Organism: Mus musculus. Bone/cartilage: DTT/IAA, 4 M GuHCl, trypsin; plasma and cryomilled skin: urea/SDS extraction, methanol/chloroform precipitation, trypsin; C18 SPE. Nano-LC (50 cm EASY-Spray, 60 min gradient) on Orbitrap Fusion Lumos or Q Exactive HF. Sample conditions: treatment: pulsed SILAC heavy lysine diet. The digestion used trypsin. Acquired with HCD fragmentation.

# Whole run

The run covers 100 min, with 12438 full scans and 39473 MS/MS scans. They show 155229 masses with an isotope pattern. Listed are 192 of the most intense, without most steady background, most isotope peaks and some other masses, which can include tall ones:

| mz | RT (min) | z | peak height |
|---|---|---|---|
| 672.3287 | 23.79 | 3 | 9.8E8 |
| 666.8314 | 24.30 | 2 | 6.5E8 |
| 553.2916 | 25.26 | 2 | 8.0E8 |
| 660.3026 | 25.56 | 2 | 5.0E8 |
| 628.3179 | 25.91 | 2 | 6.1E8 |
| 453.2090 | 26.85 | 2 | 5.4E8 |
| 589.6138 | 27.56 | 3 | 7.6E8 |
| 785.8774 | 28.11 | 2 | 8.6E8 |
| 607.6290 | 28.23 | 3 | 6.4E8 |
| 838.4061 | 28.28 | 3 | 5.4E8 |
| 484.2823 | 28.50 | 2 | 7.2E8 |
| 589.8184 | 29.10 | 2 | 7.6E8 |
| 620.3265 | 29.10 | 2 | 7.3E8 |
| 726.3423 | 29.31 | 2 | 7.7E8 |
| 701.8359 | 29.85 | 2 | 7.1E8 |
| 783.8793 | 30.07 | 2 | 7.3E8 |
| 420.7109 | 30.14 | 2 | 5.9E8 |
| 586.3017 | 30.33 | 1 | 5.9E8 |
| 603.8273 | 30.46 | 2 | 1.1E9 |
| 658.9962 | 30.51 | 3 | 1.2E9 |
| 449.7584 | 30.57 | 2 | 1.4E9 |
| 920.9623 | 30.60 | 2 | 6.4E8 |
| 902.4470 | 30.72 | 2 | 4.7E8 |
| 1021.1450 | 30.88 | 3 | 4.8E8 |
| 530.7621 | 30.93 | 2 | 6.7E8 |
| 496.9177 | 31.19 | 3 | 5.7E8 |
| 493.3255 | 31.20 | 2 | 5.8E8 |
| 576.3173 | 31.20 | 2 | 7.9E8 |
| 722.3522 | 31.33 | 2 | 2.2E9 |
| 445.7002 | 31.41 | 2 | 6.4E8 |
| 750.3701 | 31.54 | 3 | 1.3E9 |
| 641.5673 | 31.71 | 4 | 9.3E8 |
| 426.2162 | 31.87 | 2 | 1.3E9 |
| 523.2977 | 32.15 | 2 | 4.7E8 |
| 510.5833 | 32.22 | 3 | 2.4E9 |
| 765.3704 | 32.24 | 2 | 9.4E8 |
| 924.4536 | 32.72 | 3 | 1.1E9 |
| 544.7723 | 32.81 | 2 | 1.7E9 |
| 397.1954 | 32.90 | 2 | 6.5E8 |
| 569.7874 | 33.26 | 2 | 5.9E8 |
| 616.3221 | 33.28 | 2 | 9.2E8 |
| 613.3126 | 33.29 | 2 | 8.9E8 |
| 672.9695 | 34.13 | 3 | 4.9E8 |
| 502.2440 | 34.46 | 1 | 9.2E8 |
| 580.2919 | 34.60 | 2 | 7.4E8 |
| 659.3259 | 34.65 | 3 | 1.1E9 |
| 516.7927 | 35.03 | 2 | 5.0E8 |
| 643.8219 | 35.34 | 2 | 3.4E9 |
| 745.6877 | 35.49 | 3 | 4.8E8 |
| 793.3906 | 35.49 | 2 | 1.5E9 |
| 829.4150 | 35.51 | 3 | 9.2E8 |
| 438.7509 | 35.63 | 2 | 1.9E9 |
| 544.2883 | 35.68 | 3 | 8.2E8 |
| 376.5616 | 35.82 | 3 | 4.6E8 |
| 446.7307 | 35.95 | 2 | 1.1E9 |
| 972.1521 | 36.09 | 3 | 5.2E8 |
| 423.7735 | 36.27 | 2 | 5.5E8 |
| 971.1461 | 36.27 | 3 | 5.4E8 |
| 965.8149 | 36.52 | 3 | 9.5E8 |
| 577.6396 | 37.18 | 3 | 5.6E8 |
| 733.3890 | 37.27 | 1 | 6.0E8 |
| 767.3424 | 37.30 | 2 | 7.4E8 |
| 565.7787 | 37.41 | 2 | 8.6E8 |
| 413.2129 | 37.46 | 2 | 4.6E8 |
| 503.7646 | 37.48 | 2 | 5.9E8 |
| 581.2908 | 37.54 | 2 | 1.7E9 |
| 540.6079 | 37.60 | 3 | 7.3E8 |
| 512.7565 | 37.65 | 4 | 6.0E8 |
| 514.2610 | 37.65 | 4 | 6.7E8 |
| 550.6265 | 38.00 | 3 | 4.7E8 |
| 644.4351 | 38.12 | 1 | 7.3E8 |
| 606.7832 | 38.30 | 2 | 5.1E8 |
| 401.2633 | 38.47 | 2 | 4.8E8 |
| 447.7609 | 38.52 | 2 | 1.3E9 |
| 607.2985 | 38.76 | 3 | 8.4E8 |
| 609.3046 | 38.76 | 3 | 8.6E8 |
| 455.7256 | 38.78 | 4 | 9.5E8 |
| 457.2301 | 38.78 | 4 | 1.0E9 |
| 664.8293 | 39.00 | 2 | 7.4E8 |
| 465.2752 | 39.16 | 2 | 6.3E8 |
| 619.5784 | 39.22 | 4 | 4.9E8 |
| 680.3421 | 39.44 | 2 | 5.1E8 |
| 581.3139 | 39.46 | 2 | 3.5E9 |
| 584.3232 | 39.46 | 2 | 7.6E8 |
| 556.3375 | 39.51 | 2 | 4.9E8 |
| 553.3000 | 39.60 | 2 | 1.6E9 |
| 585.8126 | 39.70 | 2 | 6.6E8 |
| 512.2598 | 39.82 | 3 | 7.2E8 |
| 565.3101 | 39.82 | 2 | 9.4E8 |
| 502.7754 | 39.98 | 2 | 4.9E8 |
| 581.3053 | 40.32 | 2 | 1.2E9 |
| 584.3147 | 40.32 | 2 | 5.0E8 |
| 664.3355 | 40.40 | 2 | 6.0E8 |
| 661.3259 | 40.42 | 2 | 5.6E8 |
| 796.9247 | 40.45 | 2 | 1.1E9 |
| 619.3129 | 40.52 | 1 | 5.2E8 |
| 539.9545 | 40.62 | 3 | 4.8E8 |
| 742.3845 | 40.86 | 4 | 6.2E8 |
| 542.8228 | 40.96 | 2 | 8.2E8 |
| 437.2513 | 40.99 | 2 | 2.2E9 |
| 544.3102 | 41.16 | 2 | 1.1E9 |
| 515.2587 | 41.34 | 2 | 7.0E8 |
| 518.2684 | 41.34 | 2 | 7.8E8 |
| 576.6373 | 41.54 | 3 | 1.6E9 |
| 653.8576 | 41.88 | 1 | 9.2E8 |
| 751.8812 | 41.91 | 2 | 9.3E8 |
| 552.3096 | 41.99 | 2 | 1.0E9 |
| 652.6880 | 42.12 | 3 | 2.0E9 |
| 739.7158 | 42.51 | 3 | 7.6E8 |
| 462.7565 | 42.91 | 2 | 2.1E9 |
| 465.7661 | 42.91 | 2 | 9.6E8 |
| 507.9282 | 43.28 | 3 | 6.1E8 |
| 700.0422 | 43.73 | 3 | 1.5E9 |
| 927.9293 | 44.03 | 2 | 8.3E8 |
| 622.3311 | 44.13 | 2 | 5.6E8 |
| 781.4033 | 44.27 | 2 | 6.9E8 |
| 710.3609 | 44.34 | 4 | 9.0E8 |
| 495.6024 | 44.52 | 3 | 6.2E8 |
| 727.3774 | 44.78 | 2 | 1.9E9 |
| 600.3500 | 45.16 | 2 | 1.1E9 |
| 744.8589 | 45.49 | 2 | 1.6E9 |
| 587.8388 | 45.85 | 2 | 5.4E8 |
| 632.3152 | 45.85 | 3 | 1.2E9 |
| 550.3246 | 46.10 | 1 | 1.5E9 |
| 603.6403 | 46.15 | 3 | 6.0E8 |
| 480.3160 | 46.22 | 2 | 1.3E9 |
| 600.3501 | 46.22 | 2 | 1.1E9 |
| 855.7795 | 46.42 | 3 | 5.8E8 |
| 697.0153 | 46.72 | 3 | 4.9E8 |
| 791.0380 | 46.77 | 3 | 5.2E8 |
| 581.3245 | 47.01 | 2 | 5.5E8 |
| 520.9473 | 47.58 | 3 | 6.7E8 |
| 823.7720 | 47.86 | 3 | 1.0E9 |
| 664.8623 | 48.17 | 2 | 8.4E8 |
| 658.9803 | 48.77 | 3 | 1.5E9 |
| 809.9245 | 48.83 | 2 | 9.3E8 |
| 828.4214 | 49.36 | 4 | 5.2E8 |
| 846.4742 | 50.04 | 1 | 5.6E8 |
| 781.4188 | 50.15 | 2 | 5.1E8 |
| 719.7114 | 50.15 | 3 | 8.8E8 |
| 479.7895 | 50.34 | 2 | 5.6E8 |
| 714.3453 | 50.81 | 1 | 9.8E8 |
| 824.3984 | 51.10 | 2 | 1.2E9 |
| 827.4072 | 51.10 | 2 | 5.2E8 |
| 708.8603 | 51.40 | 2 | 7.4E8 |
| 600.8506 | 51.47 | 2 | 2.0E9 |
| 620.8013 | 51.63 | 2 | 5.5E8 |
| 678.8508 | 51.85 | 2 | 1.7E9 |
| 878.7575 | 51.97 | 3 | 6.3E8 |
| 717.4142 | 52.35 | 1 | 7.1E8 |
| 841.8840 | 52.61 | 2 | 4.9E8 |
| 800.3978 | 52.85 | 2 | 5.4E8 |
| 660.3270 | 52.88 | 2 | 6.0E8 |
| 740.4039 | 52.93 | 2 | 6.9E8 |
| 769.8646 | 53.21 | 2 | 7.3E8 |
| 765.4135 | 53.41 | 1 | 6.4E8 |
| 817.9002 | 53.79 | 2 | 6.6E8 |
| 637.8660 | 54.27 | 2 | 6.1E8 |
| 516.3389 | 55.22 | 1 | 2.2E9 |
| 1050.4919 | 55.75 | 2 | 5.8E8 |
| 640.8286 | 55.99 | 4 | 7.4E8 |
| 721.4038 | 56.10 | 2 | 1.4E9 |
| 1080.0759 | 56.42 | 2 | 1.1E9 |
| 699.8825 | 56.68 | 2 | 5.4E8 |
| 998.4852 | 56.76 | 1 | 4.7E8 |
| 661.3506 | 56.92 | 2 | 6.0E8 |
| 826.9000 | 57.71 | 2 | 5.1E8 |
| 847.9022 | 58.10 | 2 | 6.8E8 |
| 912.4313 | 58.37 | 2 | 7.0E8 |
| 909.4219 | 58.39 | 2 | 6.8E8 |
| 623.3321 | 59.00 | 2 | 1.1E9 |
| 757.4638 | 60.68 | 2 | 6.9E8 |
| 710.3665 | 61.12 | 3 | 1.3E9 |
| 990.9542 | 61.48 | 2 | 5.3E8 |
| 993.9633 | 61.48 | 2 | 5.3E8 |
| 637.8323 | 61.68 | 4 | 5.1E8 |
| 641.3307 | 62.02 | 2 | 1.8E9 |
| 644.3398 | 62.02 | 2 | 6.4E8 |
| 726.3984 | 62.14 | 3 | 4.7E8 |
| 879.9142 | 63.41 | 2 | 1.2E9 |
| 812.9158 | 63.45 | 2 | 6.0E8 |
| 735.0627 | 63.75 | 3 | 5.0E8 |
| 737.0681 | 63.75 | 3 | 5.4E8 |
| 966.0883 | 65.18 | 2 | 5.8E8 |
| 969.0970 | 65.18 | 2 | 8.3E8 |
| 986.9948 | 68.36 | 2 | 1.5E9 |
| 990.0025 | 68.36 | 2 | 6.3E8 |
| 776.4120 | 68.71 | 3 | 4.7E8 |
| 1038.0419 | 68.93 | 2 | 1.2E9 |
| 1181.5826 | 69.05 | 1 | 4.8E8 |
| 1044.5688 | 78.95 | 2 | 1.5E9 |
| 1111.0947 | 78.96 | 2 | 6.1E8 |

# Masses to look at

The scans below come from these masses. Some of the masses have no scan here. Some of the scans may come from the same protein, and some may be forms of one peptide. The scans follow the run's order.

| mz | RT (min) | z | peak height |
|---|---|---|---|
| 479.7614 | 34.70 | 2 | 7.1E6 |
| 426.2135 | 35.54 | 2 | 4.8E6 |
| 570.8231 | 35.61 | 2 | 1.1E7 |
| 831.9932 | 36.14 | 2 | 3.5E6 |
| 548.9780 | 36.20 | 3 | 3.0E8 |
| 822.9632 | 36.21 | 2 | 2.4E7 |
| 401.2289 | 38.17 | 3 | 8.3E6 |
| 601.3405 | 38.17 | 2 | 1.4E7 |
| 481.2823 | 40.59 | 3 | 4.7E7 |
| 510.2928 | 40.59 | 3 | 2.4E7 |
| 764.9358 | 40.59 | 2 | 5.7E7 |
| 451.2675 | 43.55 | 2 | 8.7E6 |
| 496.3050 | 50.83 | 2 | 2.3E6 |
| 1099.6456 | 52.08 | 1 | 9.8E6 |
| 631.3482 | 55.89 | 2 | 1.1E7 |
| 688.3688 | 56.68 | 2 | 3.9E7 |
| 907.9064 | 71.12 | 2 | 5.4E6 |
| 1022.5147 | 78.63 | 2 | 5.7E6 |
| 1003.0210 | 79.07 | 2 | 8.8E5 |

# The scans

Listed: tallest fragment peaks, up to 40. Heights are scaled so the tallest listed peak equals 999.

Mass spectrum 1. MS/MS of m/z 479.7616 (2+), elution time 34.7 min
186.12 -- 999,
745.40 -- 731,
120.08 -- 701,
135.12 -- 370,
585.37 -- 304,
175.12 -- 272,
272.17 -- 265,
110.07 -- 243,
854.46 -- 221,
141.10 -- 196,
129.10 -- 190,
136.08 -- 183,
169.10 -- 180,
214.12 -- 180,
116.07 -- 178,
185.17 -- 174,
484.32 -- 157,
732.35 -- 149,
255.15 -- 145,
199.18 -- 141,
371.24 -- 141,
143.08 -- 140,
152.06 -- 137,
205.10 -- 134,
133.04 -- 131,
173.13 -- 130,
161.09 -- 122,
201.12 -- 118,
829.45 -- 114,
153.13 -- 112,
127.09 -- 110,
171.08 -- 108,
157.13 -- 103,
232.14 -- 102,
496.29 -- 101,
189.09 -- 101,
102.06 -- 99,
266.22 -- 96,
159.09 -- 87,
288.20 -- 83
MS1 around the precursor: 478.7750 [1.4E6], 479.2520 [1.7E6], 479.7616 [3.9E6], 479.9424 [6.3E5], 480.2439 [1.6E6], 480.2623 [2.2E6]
Assignment: NVC(+57.02)TLVPR
How sure: 99%
Protein: Neutrophil elastase (Elane, Q3UP87) (or a close relative)
Assigned peaks: a2 = 186.12 | y6 = 745.40 | y5 = 585.37 | y1 = 175.12 | y2 = 272.17 | b2 = 214.12 | y4 = 484.32 | y2-17 = 255.15 | y3 = 371.24 | imm C(cam) = 133.04

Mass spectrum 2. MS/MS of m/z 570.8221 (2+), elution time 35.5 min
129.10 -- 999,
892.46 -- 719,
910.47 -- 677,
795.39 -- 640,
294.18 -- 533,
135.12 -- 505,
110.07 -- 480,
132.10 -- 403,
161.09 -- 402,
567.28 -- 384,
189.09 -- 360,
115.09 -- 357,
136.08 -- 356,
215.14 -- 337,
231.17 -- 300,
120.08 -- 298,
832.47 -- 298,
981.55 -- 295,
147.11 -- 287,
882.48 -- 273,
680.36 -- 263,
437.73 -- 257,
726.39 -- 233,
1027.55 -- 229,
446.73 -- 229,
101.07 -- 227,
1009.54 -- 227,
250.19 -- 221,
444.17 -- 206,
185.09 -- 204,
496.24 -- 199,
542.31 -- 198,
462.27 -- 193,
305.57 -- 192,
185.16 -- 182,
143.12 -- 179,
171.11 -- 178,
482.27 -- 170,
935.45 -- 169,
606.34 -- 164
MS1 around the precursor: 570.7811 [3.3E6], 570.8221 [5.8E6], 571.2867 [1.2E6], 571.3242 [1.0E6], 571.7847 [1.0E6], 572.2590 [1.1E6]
Assignment: LGTNRPSPSVL
How sure: 99%
Protein: Neutrophil elastase (Elane, Q3UP87)
Assigned peaks: b9-18 = 892.46 | b9 = 910.47 | y1 = 132.10 | y2 = 231.17 | a10 = 981.55 | a9 = 882.48 | b7 = 726.39 | y10 = 1027.55 | b9-18^2 = 446.73 | b10 = 1009.54 | b5 = 542.31 | a2 = 143.12 | b2 = 171.11

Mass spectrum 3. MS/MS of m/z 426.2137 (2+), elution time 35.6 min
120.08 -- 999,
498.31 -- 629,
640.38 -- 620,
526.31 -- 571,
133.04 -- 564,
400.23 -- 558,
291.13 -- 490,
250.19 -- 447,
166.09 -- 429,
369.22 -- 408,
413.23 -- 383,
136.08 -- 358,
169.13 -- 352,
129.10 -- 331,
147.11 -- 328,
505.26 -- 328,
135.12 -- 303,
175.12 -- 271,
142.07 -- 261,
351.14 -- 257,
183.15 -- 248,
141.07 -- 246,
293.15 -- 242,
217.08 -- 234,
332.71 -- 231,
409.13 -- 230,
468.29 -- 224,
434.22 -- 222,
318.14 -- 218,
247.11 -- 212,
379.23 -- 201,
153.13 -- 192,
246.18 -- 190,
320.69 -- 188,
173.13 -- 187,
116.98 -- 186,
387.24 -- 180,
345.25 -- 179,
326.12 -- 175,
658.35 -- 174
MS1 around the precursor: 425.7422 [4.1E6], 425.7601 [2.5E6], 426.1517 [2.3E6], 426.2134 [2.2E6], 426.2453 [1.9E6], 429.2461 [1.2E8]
Assignment: RQAGIC(+57.02)F
How sure: 35%
Protein: Neutrophil elastase (Elane, Q3UP87), if the peptide is right
Assigned peaks: imm F = 120.08 | a5 = 498.31 | b5 = 526.31 | imm C(cam) = 133.04 | y1 = 166.09 | b4 = 413.23 | y2 = 326.12

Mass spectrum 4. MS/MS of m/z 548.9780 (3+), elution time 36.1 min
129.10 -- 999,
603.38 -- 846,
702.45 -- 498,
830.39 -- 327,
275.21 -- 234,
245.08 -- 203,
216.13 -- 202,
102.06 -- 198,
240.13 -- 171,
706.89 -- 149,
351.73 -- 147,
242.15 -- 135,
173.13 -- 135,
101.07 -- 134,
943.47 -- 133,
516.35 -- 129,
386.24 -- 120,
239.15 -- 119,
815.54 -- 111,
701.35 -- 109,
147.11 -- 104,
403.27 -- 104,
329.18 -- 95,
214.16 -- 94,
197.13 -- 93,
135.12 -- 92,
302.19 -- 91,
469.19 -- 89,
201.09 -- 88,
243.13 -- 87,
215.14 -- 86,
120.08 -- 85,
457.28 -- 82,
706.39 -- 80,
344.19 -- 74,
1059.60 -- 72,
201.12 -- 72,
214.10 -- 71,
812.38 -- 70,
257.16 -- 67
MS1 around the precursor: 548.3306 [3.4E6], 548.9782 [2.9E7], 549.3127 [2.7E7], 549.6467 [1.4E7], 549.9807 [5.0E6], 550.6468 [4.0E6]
Assignment: SKQLEDELVSLQKK
How sure: 99%
Protein: Tropomyosin alpha-1 chain (Tpm1, P58771)
Assigned peaks: y1-18 = 129.10 | y5 = 603.38 | y6 = 702.45 | b7 = 830.39 | y2 = 275.21 | int ED = 245.08 | b2 = 216.13 | imm E = 102.06 | y12-17^2 = 706.89 | y6^2 = 351.73 | int QL = 242.15 | int SL-28 = 173.13 | imm Q = 101.07 | b8 = 943.47 | y4 = 516.35 | y3-17 = 386.24 | y7 = 815.54 | b6 = 701.35 | y1 = 147.11 | y3 = 403.27 | int SLQ = 329.18 | int QL-28 = 214.16 | y5^2 = 302.19 | int LE = 243.13 | int LE-28 = 215.14 | b4 = 457.28 | y12-18^2 = 706.39 | b3 = 344.19 | y9 = 1059.60 | int SL = 201.12 | b7-18 = 812.38 | int KQ = 257.16

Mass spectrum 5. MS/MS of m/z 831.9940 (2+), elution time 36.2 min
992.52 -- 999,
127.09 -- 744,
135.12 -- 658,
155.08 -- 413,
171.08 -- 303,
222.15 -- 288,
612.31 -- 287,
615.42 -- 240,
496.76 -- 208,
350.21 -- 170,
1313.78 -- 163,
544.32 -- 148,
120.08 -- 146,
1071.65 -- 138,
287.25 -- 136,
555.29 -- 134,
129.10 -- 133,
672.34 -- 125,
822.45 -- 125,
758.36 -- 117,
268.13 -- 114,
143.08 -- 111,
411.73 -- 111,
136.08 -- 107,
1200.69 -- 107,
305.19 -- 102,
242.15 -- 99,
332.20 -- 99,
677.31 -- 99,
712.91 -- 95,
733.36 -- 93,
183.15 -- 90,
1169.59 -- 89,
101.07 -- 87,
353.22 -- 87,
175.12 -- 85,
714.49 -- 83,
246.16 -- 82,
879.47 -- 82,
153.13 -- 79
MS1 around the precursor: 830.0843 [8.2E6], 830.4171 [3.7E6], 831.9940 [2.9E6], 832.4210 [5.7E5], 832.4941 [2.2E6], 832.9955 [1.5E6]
Assignment: SK(+6.02)QLEDELVSLQK(+6.02)K(+6.02)
How sure: 99%
Protein: Tropomyosin alpha-1 chain (Tpm1, P58771)
Assigned peaks: y1-18 = 135.12 | b2 = 222.15 | y5 = 615.42 | b3 = 350.21 | y11 = 1313.78 | y9 = 1071.65 | y2 = 287.25 | y10 = 1200.69 | b3-18 = 332.20 | y12-17^2 = 712.91 | imm Q = 101.07 | y6 = 714.49 | y1 = 153.13

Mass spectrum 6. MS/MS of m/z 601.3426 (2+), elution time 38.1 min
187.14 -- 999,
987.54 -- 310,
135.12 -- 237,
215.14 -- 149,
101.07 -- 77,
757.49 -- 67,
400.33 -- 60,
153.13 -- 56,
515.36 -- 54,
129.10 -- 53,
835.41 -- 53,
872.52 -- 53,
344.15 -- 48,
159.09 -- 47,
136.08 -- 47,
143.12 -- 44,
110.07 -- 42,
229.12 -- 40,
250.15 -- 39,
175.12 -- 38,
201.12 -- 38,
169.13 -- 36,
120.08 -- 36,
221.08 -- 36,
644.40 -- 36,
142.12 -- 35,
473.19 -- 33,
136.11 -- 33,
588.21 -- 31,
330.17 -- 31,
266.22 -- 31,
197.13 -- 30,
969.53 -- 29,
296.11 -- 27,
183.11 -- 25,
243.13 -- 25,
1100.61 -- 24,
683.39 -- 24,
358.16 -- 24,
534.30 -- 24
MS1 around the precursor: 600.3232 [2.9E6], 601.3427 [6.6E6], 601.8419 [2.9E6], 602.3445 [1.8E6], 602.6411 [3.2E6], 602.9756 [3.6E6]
Assignment: TIDDLEDK(+6.02)LK(+6.02)
How sure: 99%
Protein: a variant or close relative of Tropomyosin alpha-1 chain (Tpm1, P58771)
Assigned peaks: a2 = 187.14 | y8 = 987.54 | y1-18 = 135.12 | b2 = 215.14 | y6 = 757.49 | y3 = 400.33 | y1 = 153.13 | y4 = 515.36 | y7 = 872.52 | int IDD = 344.15 | int ID = 229.12 | int DK(+6.02) = 250.15 | int ID-28 = 201.12 | y5 = 644.40 | int DDLE = 473.19 | y1-17 = 136.11 | b3 = 330.17 | y2 = 266.22 | b2-18 = 197.13 | y8-18 = 969.53 | int LE = 243.13 | int DLE = 358.16

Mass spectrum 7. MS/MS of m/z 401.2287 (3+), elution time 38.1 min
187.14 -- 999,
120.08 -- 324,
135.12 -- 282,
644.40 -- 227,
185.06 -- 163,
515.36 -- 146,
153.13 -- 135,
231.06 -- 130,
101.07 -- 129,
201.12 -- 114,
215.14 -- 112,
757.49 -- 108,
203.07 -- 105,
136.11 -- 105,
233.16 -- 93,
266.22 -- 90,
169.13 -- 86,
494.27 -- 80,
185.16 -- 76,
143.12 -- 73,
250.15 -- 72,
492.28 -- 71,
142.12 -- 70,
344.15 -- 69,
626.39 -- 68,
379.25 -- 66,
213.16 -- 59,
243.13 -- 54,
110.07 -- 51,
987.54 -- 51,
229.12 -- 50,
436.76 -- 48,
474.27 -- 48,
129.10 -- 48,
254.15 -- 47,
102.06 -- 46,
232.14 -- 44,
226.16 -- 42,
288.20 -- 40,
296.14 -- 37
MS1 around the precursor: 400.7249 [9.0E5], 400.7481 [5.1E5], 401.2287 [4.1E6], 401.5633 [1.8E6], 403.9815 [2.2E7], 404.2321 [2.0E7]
Same neutral mass as scan 6, at another charge and at about the same time. Shared peaks include that scan's b2, y1, y2, y4, y5, y6 and y8.
Assignment: TIDDLEDK(+6.02)LK(+6.02)
How sure: 99%
Protein: a variant or close relative of Tropomyosin alpha-1 chain (Tpm1, P58771)
Assigned peaks: a2 = 187.14 | y1-18 = 135.12 | y5 = 644.40 | y4 = 515.36 | y1 = 153.13 | int DD = 231.06 | int ID-28 = 201.12 | b2 = 215.14 | y6 = 757.49 | int DD-28 = 203.07 | y1-17 = 136.11 | y2 = 266.22 | y8^2 = 494.27 | int DK(+6.02) = 250.15 | int LEDK(+6.02) = 492.28 | int IDD = 344.15 | y5-18 = 626.39 | y6^2 = 379.25 | int LE = 243.13 | y8 = 987.54 | int ID = 229.12 | y7^2 = 436.76 | imm E = 102.06

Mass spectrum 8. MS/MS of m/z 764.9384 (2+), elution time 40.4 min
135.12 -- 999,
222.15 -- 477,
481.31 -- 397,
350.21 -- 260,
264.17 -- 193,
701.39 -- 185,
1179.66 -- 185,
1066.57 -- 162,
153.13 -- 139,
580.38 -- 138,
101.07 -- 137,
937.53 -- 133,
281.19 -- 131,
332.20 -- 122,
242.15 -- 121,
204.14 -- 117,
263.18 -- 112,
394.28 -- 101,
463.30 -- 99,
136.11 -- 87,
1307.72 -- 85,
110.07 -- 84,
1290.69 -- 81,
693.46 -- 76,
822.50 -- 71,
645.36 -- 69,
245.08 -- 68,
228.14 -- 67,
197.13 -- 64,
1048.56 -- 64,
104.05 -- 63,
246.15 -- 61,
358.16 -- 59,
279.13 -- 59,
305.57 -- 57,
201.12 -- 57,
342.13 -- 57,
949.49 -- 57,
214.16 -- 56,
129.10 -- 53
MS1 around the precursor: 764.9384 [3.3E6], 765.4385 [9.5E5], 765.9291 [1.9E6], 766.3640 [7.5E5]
Relative to scan 5, this peptide measures about 134.11 Da lighter. Recurring here: that scan's b2, b3 and y1. Moved by the same mass: scan 5's y5 to 481.31 (y4 here), y6 to 580.38 (y5 here), y9 to 937.53 (y8 here), y10 to 1066.57 (y9 here), y11 to 1179.66 (y10 here).
Assignment: SK(+6.02)QLEDELVSLQK(+6.02)
How sure: 99%
Protein: Tropomyosin alpha-1 chain (Tpm1, P58771)
Assigned peaks: y1-18 = 135.12 | b2 = 222.15 | y4 = 481.31 | b3 = 350.21 | y2-17 = 264.17 | y10 = 1179.66 | y9 = 1066.57 | y1 = 153.13 | y5 = 580.38 | imm Q = 101.07 | y8 = 937.53 | y2 = 281.19 | b3-18 = 332.20 | int QL = 242.15 | b2-18 = 204.14 | y2-18 = 263.18 | y3 = 394.28 | b4 = 463.30 | y1-17 = 136.11 | y11 = 1307.72 | y11-17 = 1290.69 | y6 = 693.46 | y7 = 822.50 | y11-18^2 = 645.36 | int ED = 245.08 | b9 = 1048.56 | int LED = 358.16 | int SL = 201.12 | b8 = 949.49 | int QL-28 = 214.16

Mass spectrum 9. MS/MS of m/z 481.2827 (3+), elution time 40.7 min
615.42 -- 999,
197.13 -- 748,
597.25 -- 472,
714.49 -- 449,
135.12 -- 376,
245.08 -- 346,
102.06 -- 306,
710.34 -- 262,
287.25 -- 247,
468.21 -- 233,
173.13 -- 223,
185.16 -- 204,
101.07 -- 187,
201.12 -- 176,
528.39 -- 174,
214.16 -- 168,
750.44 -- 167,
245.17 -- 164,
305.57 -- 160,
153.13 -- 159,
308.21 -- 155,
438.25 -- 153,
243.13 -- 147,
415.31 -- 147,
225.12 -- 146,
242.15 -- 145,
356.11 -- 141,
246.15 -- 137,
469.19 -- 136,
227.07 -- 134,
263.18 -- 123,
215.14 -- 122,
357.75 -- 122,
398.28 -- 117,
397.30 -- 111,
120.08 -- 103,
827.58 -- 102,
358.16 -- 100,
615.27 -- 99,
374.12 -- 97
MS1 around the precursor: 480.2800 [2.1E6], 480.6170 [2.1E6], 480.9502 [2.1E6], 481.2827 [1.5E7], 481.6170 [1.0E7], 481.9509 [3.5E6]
Compared with scan 5, the neutral mass is about 221.15 Da lighter. Recurring here: that scan's y1, y2, y5 and y6.
Assignment: QLEDELVSLQK(+6.02)K(+6.02)
How sure: 99%
Protein: Tropomyosin alpha-1 chain (Tpm1, P58771)
Assigned peaks: y5 = 615.42 | b5-18 = 597.25 | y6 = 714.49 | y1-18 = 135.12 | int ED = 245.08 | imm E = 102.06 | b6-18 = 710.34 | y2 = 287.25 | b4-18 = 468.21 | int SL-28 = 173.13 | a1 = 101.07 | int SL = 201.12 | y4 = 528.39 | a2 = 214.16 | y1 = 153.13 | y5^2 = 308.21 | int LE = 243.13 | y3 = 415.31 | b2-17 = 225.12 | b2 = 242.15 | int EDE-18 = 356.11 | b4-17 = 469.19 | int ED-18 = 227.07 | int QK(+6.02) = 263.18 | int LE-28 = 215.14 | y6^2 = 357.75 | y3-17 = 398.28 | y3-18 = 397.30 | y7 = 827.58 | int LED = 358.16 | b5 = 615.27 | int EDE = 374.12

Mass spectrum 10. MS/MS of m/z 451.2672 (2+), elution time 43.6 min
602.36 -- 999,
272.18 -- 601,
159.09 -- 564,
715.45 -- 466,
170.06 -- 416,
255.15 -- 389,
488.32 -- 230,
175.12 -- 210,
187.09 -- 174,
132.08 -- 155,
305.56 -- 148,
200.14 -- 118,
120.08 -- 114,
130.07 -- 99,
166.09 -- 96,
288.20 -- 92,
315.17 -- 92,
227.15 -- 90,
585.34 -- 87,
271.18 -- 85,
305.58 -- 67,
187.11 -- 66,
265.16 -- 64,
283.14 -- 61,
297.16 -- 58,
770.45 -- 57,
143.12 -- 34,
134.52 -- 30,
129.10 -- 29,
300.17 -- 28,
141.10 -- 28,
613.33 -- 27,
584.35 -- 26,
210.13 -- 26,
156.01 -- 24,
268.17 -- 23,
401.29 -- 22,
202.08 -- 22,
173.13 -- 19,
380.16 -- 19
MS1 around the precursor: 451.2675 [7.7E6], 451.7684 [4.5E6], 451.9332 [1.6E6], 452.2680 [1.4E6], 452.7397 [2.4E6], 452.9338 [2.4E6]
Assignment: WINSIIR
How sure: 99%
Protein: Neutrophil elastase (Elane, Q3UP87)
Assigned peaks: y5 = 602.36 | a2 = 272.18 | imm W = 159.09 | y6 = 715.45 | y4 = 488.32 | y1 = 175.12 | y2 = 288.20 | int INS = 315.17 | y5-17 = 585.34 | y2-17 = 271.18 | int INS-18 = 297.16 | b2 = 300.17 | y5-18 = 584.35 | y3 = 401.29 | int NS = 202.08

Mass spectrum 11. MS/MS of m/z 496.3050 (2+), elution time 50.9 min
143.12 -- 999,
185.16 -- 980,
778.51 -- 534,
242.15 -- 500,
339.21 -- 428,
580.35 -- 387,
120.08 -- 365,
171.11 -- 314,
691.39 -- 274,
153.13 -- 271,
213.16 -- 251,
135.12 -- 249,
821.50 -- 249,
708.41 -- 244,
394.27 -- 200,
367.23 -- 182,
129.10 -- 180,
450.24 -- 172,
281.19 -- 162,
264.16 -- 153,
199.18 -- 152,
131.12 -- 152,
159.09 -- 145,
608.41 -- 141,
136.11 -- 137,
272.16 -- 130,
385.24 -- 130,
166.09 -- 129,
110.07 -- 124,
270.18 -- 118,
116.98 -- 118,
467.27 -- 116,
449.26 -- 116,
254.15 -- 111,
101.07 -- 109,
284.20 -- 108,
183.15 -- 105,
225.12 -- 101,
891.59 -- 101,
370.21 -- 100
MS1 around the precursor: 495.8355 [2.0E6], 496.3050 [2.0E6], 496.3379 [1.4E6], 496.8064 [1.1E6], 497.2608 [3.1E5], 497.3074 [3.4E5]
Assignment: GLLQLQWK(+6.02)
How sure: 99%
Protein: Mitochondrial import receptor subunit TOM70 (Tomm70, Q9CZW5)
Assigned peaks: a2 = 143.12 | int LQ = 242.15 | y2 = 339.21 | y4 = 580.35 | b2 = 171.11 | y5-17 = 691.39 | y1 = 153.13 | y1-18 = 135.12 | y6 = 821.50 | y5 = 708.41 | y3-17 = 450.24 | imm W = 159.09 | y1-17 = 136.11 | y3 = 467.27 | y3-18 = 449.26 | imm Q = 101.07 | b3 = 284.20 | int QLQ = 370.21

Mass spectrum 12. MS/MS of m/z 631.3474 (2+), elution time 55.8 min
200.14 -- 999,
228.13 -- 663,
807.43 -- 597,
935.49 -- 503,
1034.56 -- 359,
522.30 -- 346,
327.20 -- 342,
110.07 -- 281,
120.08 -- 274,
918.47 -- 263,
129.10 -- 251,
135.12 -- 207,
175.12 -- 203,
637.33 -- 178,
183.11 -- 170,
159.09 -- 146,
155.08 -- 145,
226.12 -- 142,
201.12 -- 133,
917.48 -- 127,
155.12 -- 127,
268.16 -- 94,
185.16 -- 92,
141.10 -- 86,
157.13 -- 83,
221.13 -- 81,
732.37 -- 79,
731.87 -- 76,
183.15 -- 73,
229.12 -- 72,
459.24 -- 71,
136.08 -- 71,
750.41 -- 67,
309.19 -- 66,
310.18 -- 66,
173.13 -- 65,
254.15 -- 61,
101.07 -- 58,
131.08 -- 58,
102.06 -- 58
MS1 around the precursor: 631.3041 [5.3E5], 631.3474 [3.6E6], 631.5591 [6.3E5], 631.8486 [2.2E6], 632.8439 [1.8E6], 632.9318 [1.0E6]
Assignment: NLVQGIDSFIR
How sure: 99%
Protein: Neutrophil elastase (Elane, Q3UP87)
Assigned peaks: a2 = 200.14 | b2 = 228.13 | y7 = 807.43 | y8 = 935.49 | y9 = 1034.56 | y4 = 522.30 | b3 = 327.20 | imm F = 120.08 | y8-17 = 918.47 | y1 = 175.12 | y5 = 637.33 | int ID-28 = 201.12 | y8-18 = 917.48 | int ID = 229.12 | y8-18^2 = 459.24 | y6 = 750.41 | b3-18 = 309.19 | b3-17 = 310.18 | imm Q = 101.07

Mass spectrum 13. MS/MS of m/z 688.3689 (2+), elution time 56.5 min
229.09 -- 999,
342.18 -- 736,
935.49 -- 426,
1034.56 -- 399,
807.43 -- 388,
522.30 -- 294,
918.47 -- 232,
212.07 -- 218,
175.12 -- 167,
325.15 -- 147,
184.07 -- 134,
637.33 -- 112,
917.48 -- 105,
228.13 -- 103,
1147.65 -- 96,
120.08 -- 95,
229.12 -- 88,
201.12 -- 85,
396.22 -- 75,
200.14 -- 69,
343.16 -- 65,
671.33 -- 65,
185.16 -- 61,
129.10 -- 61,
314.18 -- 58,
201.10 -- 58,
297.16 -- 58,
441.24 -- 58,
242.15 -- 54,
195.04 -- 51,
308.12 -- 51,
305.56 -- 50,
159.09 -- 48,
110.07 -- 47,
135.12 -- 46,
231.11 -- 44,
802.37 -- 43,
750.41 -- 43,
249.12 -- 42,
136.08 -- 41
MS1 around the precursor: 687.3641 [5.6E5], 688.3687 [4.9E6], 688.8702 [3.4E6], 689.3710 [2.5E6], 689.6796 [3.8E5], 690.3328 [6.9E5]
Compared with scan 12, the neutral mass is about 114.04 Da heavier. Recurring here: scan 12's y1, y4, y5, y6, y7, y8 and y9. Moved by the same mass: that scan's b2 to 342.18 (b3 here), b3 to 441.24 (b4 here).
Assignment: NNLVQGIDSFIR
How sure: 99%
Protein: Neutrophil elastase (Elane, Q3UP87)
Assigned peaks: b2 = 229.09 | b3 = 342.18 | y8 = 935.49 | y9 = 1034.56 | y7 = 807.43 | y4 = 522.30 | y8-17 = 918.47 | b2-17 = 212.07 | y1 = 175.12 | b3-17 = 325.15 | y5 = 637.33 | y8-18 = 917.48 | int NL = 228.13 | y10 = 1147.65 | imm F = 120.08 | int ID = 229.12 | int ID-28 = 201.12 | int NL-28 = 200.14 | a3 = 314.18 | a2 = 201.10 | b4 = 441.24 | y6 = 750.41

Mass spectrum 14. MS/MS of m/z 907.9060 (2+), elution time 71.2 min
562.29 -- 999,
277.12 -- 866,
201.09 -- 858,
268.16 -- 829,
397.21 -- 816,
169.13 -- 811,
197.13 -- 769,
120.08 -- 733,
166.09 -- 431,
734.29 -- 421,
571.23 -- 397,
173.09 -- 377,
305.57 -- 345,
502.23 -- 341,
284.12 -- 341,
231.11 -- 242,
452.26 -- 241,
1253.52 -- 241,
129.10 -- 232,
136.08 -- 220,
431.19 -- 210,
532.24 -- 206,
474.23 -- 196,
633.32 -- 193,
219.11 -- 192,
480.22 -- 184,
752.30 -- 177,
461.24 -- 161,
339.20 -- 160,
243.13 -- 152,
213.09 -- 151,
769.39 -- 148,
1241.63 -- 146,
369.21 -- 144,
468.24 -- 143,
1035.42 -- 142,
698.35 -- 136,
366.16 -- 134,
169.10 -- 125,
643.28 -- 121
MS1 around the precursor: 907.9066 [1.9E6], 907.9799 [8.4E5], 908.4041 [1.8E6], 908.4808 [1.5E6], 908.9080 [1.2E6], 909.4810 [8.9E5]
Assignment: GGC(+57.02)GSGLYPDAFAPVAEF
How sure: 90%
Protein: Neutrophil elastase (Elane, Q3UP87)
Assigned peaks: y5 = 562.29 | y2-18 = 277.12 | int APV = 268.16 | int PVAE = 397.21 | imm F = 120.08 | y1 = 166.09 | b8-18 = 734.29 | b7-18 = 571.23 | int PDAFA = 502.23 | int PDA = 284.12 | b13 = 1253.52 | imm Y = 136.08 | int PDAF = 431.19 | y6 = 633.32 | b8 = 752.30 | int APVA = 339.20 | b11 = 1035.42 | y3 = 366.16

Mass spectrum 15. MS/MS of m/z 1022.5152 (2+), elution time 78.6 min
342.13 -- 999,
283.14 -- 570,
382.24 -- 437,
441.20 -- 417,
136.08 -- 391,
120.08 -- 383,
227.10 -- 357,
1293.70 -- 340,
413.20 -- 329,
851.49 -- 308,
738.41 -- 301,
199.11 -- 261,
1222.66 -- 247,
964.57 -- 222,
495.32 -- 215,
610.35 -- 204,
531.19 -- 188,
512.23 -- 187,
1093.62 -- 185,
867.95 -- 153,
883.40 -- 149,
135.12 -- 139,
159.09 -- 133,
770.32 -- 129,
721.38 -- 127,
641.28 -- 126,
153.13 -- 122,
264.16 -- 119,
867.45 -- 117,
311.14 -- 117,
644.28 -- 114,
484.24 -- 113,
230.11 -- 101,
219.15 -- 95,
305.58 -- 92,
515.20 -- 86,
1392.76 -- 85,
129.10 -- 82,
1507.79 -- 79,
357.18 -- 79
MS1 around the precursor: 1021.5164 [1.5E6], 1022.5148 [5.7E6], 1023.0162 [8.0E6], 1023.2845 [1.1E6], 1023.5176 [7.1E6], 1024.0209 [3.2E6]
Assignment: FYPEDVAEELIQDITQK(+6.02)
How sure: 99%
Protein: Ezrin (Ezr, P26040)
Assigned peaks: int PED = 342.13 | a2 = 283.14 | y3 = 382.24 | int PEDV = 441.20 | imm Y = 136.08 | imm F = 120.08 | int PE = 227.10 | y11 = 1293.70 | y7 = 851.49 | y6 = 738.41 | int PE-28 = 199.11 | y10 = 1222.66 | y8 = 964.57 | y4 = 495.32 | y5 = 610.35 | int PEDVA = 512.23 | y9 = 1093.62 | y15^2 M+1 = 867.95 | y1-18 = 135.12 | y6-17 = 721.38 | int PEDVAE = 641.28 | y1 = 153.13 | y2-17 = 264.16 | y15^2 = 867.45 | b2 = 311.14 | int TQ = 230.11 | y12 = 1392.76 | y13 = 1507.79 | int IQD = 357.18

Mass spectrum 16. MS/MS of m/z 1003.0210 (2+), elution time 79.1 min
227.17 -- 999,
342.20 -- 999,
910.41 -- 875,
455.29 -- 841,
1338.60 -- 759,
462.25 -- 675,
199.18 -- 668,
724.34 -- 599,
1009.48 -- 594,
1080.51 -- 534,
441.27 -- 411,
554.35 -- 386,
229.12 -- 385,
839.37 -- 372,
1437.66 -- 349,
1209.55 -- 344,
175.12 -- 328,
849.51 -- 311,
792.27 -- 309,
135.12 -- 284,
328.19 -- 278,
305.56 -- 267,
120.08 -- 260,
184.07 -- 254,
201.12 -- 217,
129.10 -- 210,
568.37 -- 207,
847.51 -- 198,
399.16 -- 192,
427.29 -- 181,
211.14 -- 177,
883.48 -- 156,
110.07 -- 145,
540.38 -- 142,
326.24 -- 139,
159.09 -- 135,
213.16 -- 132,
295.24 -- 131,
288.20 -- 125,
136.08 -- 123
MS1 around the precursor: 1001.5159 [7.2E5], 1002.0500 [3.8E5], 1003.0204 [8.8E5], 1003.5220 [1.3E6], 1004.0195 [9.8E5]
Assignment: ILLDLVEEAVADFDACIR
How sure: 98%
Protein: Mitochondrial import receptor subunit TOM70 (Tomm70, Q9CZW5)
Assigned peaks: b2 = 227.17 | int LLD = 342.20 | y8 = 910.41 | b4 = 455.29 | y12 = 1338.60 | y4 = 462.25 | a2 = 199.18 | y6 = 724.34 | y9 = 1009.48 | y10 = 1080.51 | int LDLV = 441.27 | int LD = 229.12 | y7 = 839.37 | y13 = 1437.66 | y11 = 1209.55 | y1 = 175.12 | int DLV = 328.19 | imm F = 120.08 | int LD-28 = 201.12 | b5 = 568.37 | a4 = 427.29 | a5 = 540.38 | int LV = 213.16 | y2 = 288.20

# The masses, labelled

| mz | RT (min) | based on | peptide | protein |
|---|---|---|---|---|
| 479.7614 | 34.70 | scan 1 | NVC(+57.02)TLVPR | Elane (or a close relative) |
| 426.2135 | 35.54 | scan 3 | RQAGIC(+57.02)F (only a guess) | Elane, if the peptide is right |
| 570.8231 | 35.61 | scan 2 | LGTNRPSPSVL | Elane |
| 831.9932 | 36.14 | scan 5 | SK(+6.02)QLEDELVSLQK(+6.02)K(+6.02) | Tpm1 |
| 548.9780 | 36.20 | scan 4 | SKQLEDELVSLQKK | Tpm1 |
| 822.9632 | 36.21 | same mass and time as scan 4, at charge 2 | SKQLEDELVSLQKK | Tpm1 |
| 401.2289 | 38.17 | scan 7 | TIDDLEDK(+6.02)LK(+6.02) | a variant or close relative of Tpm1 |
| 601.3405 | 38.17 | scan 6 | TIDDLEDK(+6.02)LK(+6.02) | a variant or close relative of Tpm1 |
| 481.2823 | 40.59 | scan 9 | QLEDELVSLQK(+6.02)K(+6.02) | Tpm1 |
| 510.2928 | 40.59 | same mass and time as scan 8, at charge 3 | SK(+6.02)QLEDELVSLQK(+6.02) | Tpm1 |
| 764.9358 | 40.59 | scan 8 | SK(+6.02)QLEDELVSLQK(+6.02) | Tpm1 |
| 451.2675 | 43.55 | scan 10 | WINSIIR | Elane |
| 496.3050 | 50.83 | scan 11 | GLLQLQWK(+6.02) | Tomm70 |
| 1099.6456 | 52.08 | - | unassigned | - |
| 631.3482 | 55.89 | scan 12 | NLVQGIDSFIR | Elane |
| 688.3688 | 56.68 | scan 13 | NNLVQGIDSFIR | Elane |
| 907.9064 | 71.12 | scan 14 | GGC(+57.02)GSGLYPDAFAPVAEF | Elane |
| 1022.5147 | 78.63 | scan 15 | FYPEDVAEELIQDITQK(+6.02) | Ezr |
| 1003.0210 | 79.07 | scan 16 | ILLDLVEEAVADFDACIR | Tomm70 |

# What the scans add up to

- Scans 1, 2, 10, 12, 13 and 14: 6 peptides of Neutrophil elastase (Elane, Q3UP87). These scans cover residues 158-168, 185-192, 209-238 and 241-247 of its 265 residues. 1 of the peptides could also come from a close relative. Scan 3 may belong here too.
- Scans 4, 5, 6, 7, 8 and 9: 4 peptides of Tropomyosin alpha-1 chain (Tpm1, P58771) or of its close relatives.
- Scans 11 and 16: 2 peptides of Mitochondrial import receptor subunit TOM70 (Tomm70, Q9CZW5). These scans cover residues 415-432 and 520-527 of its 611 residues.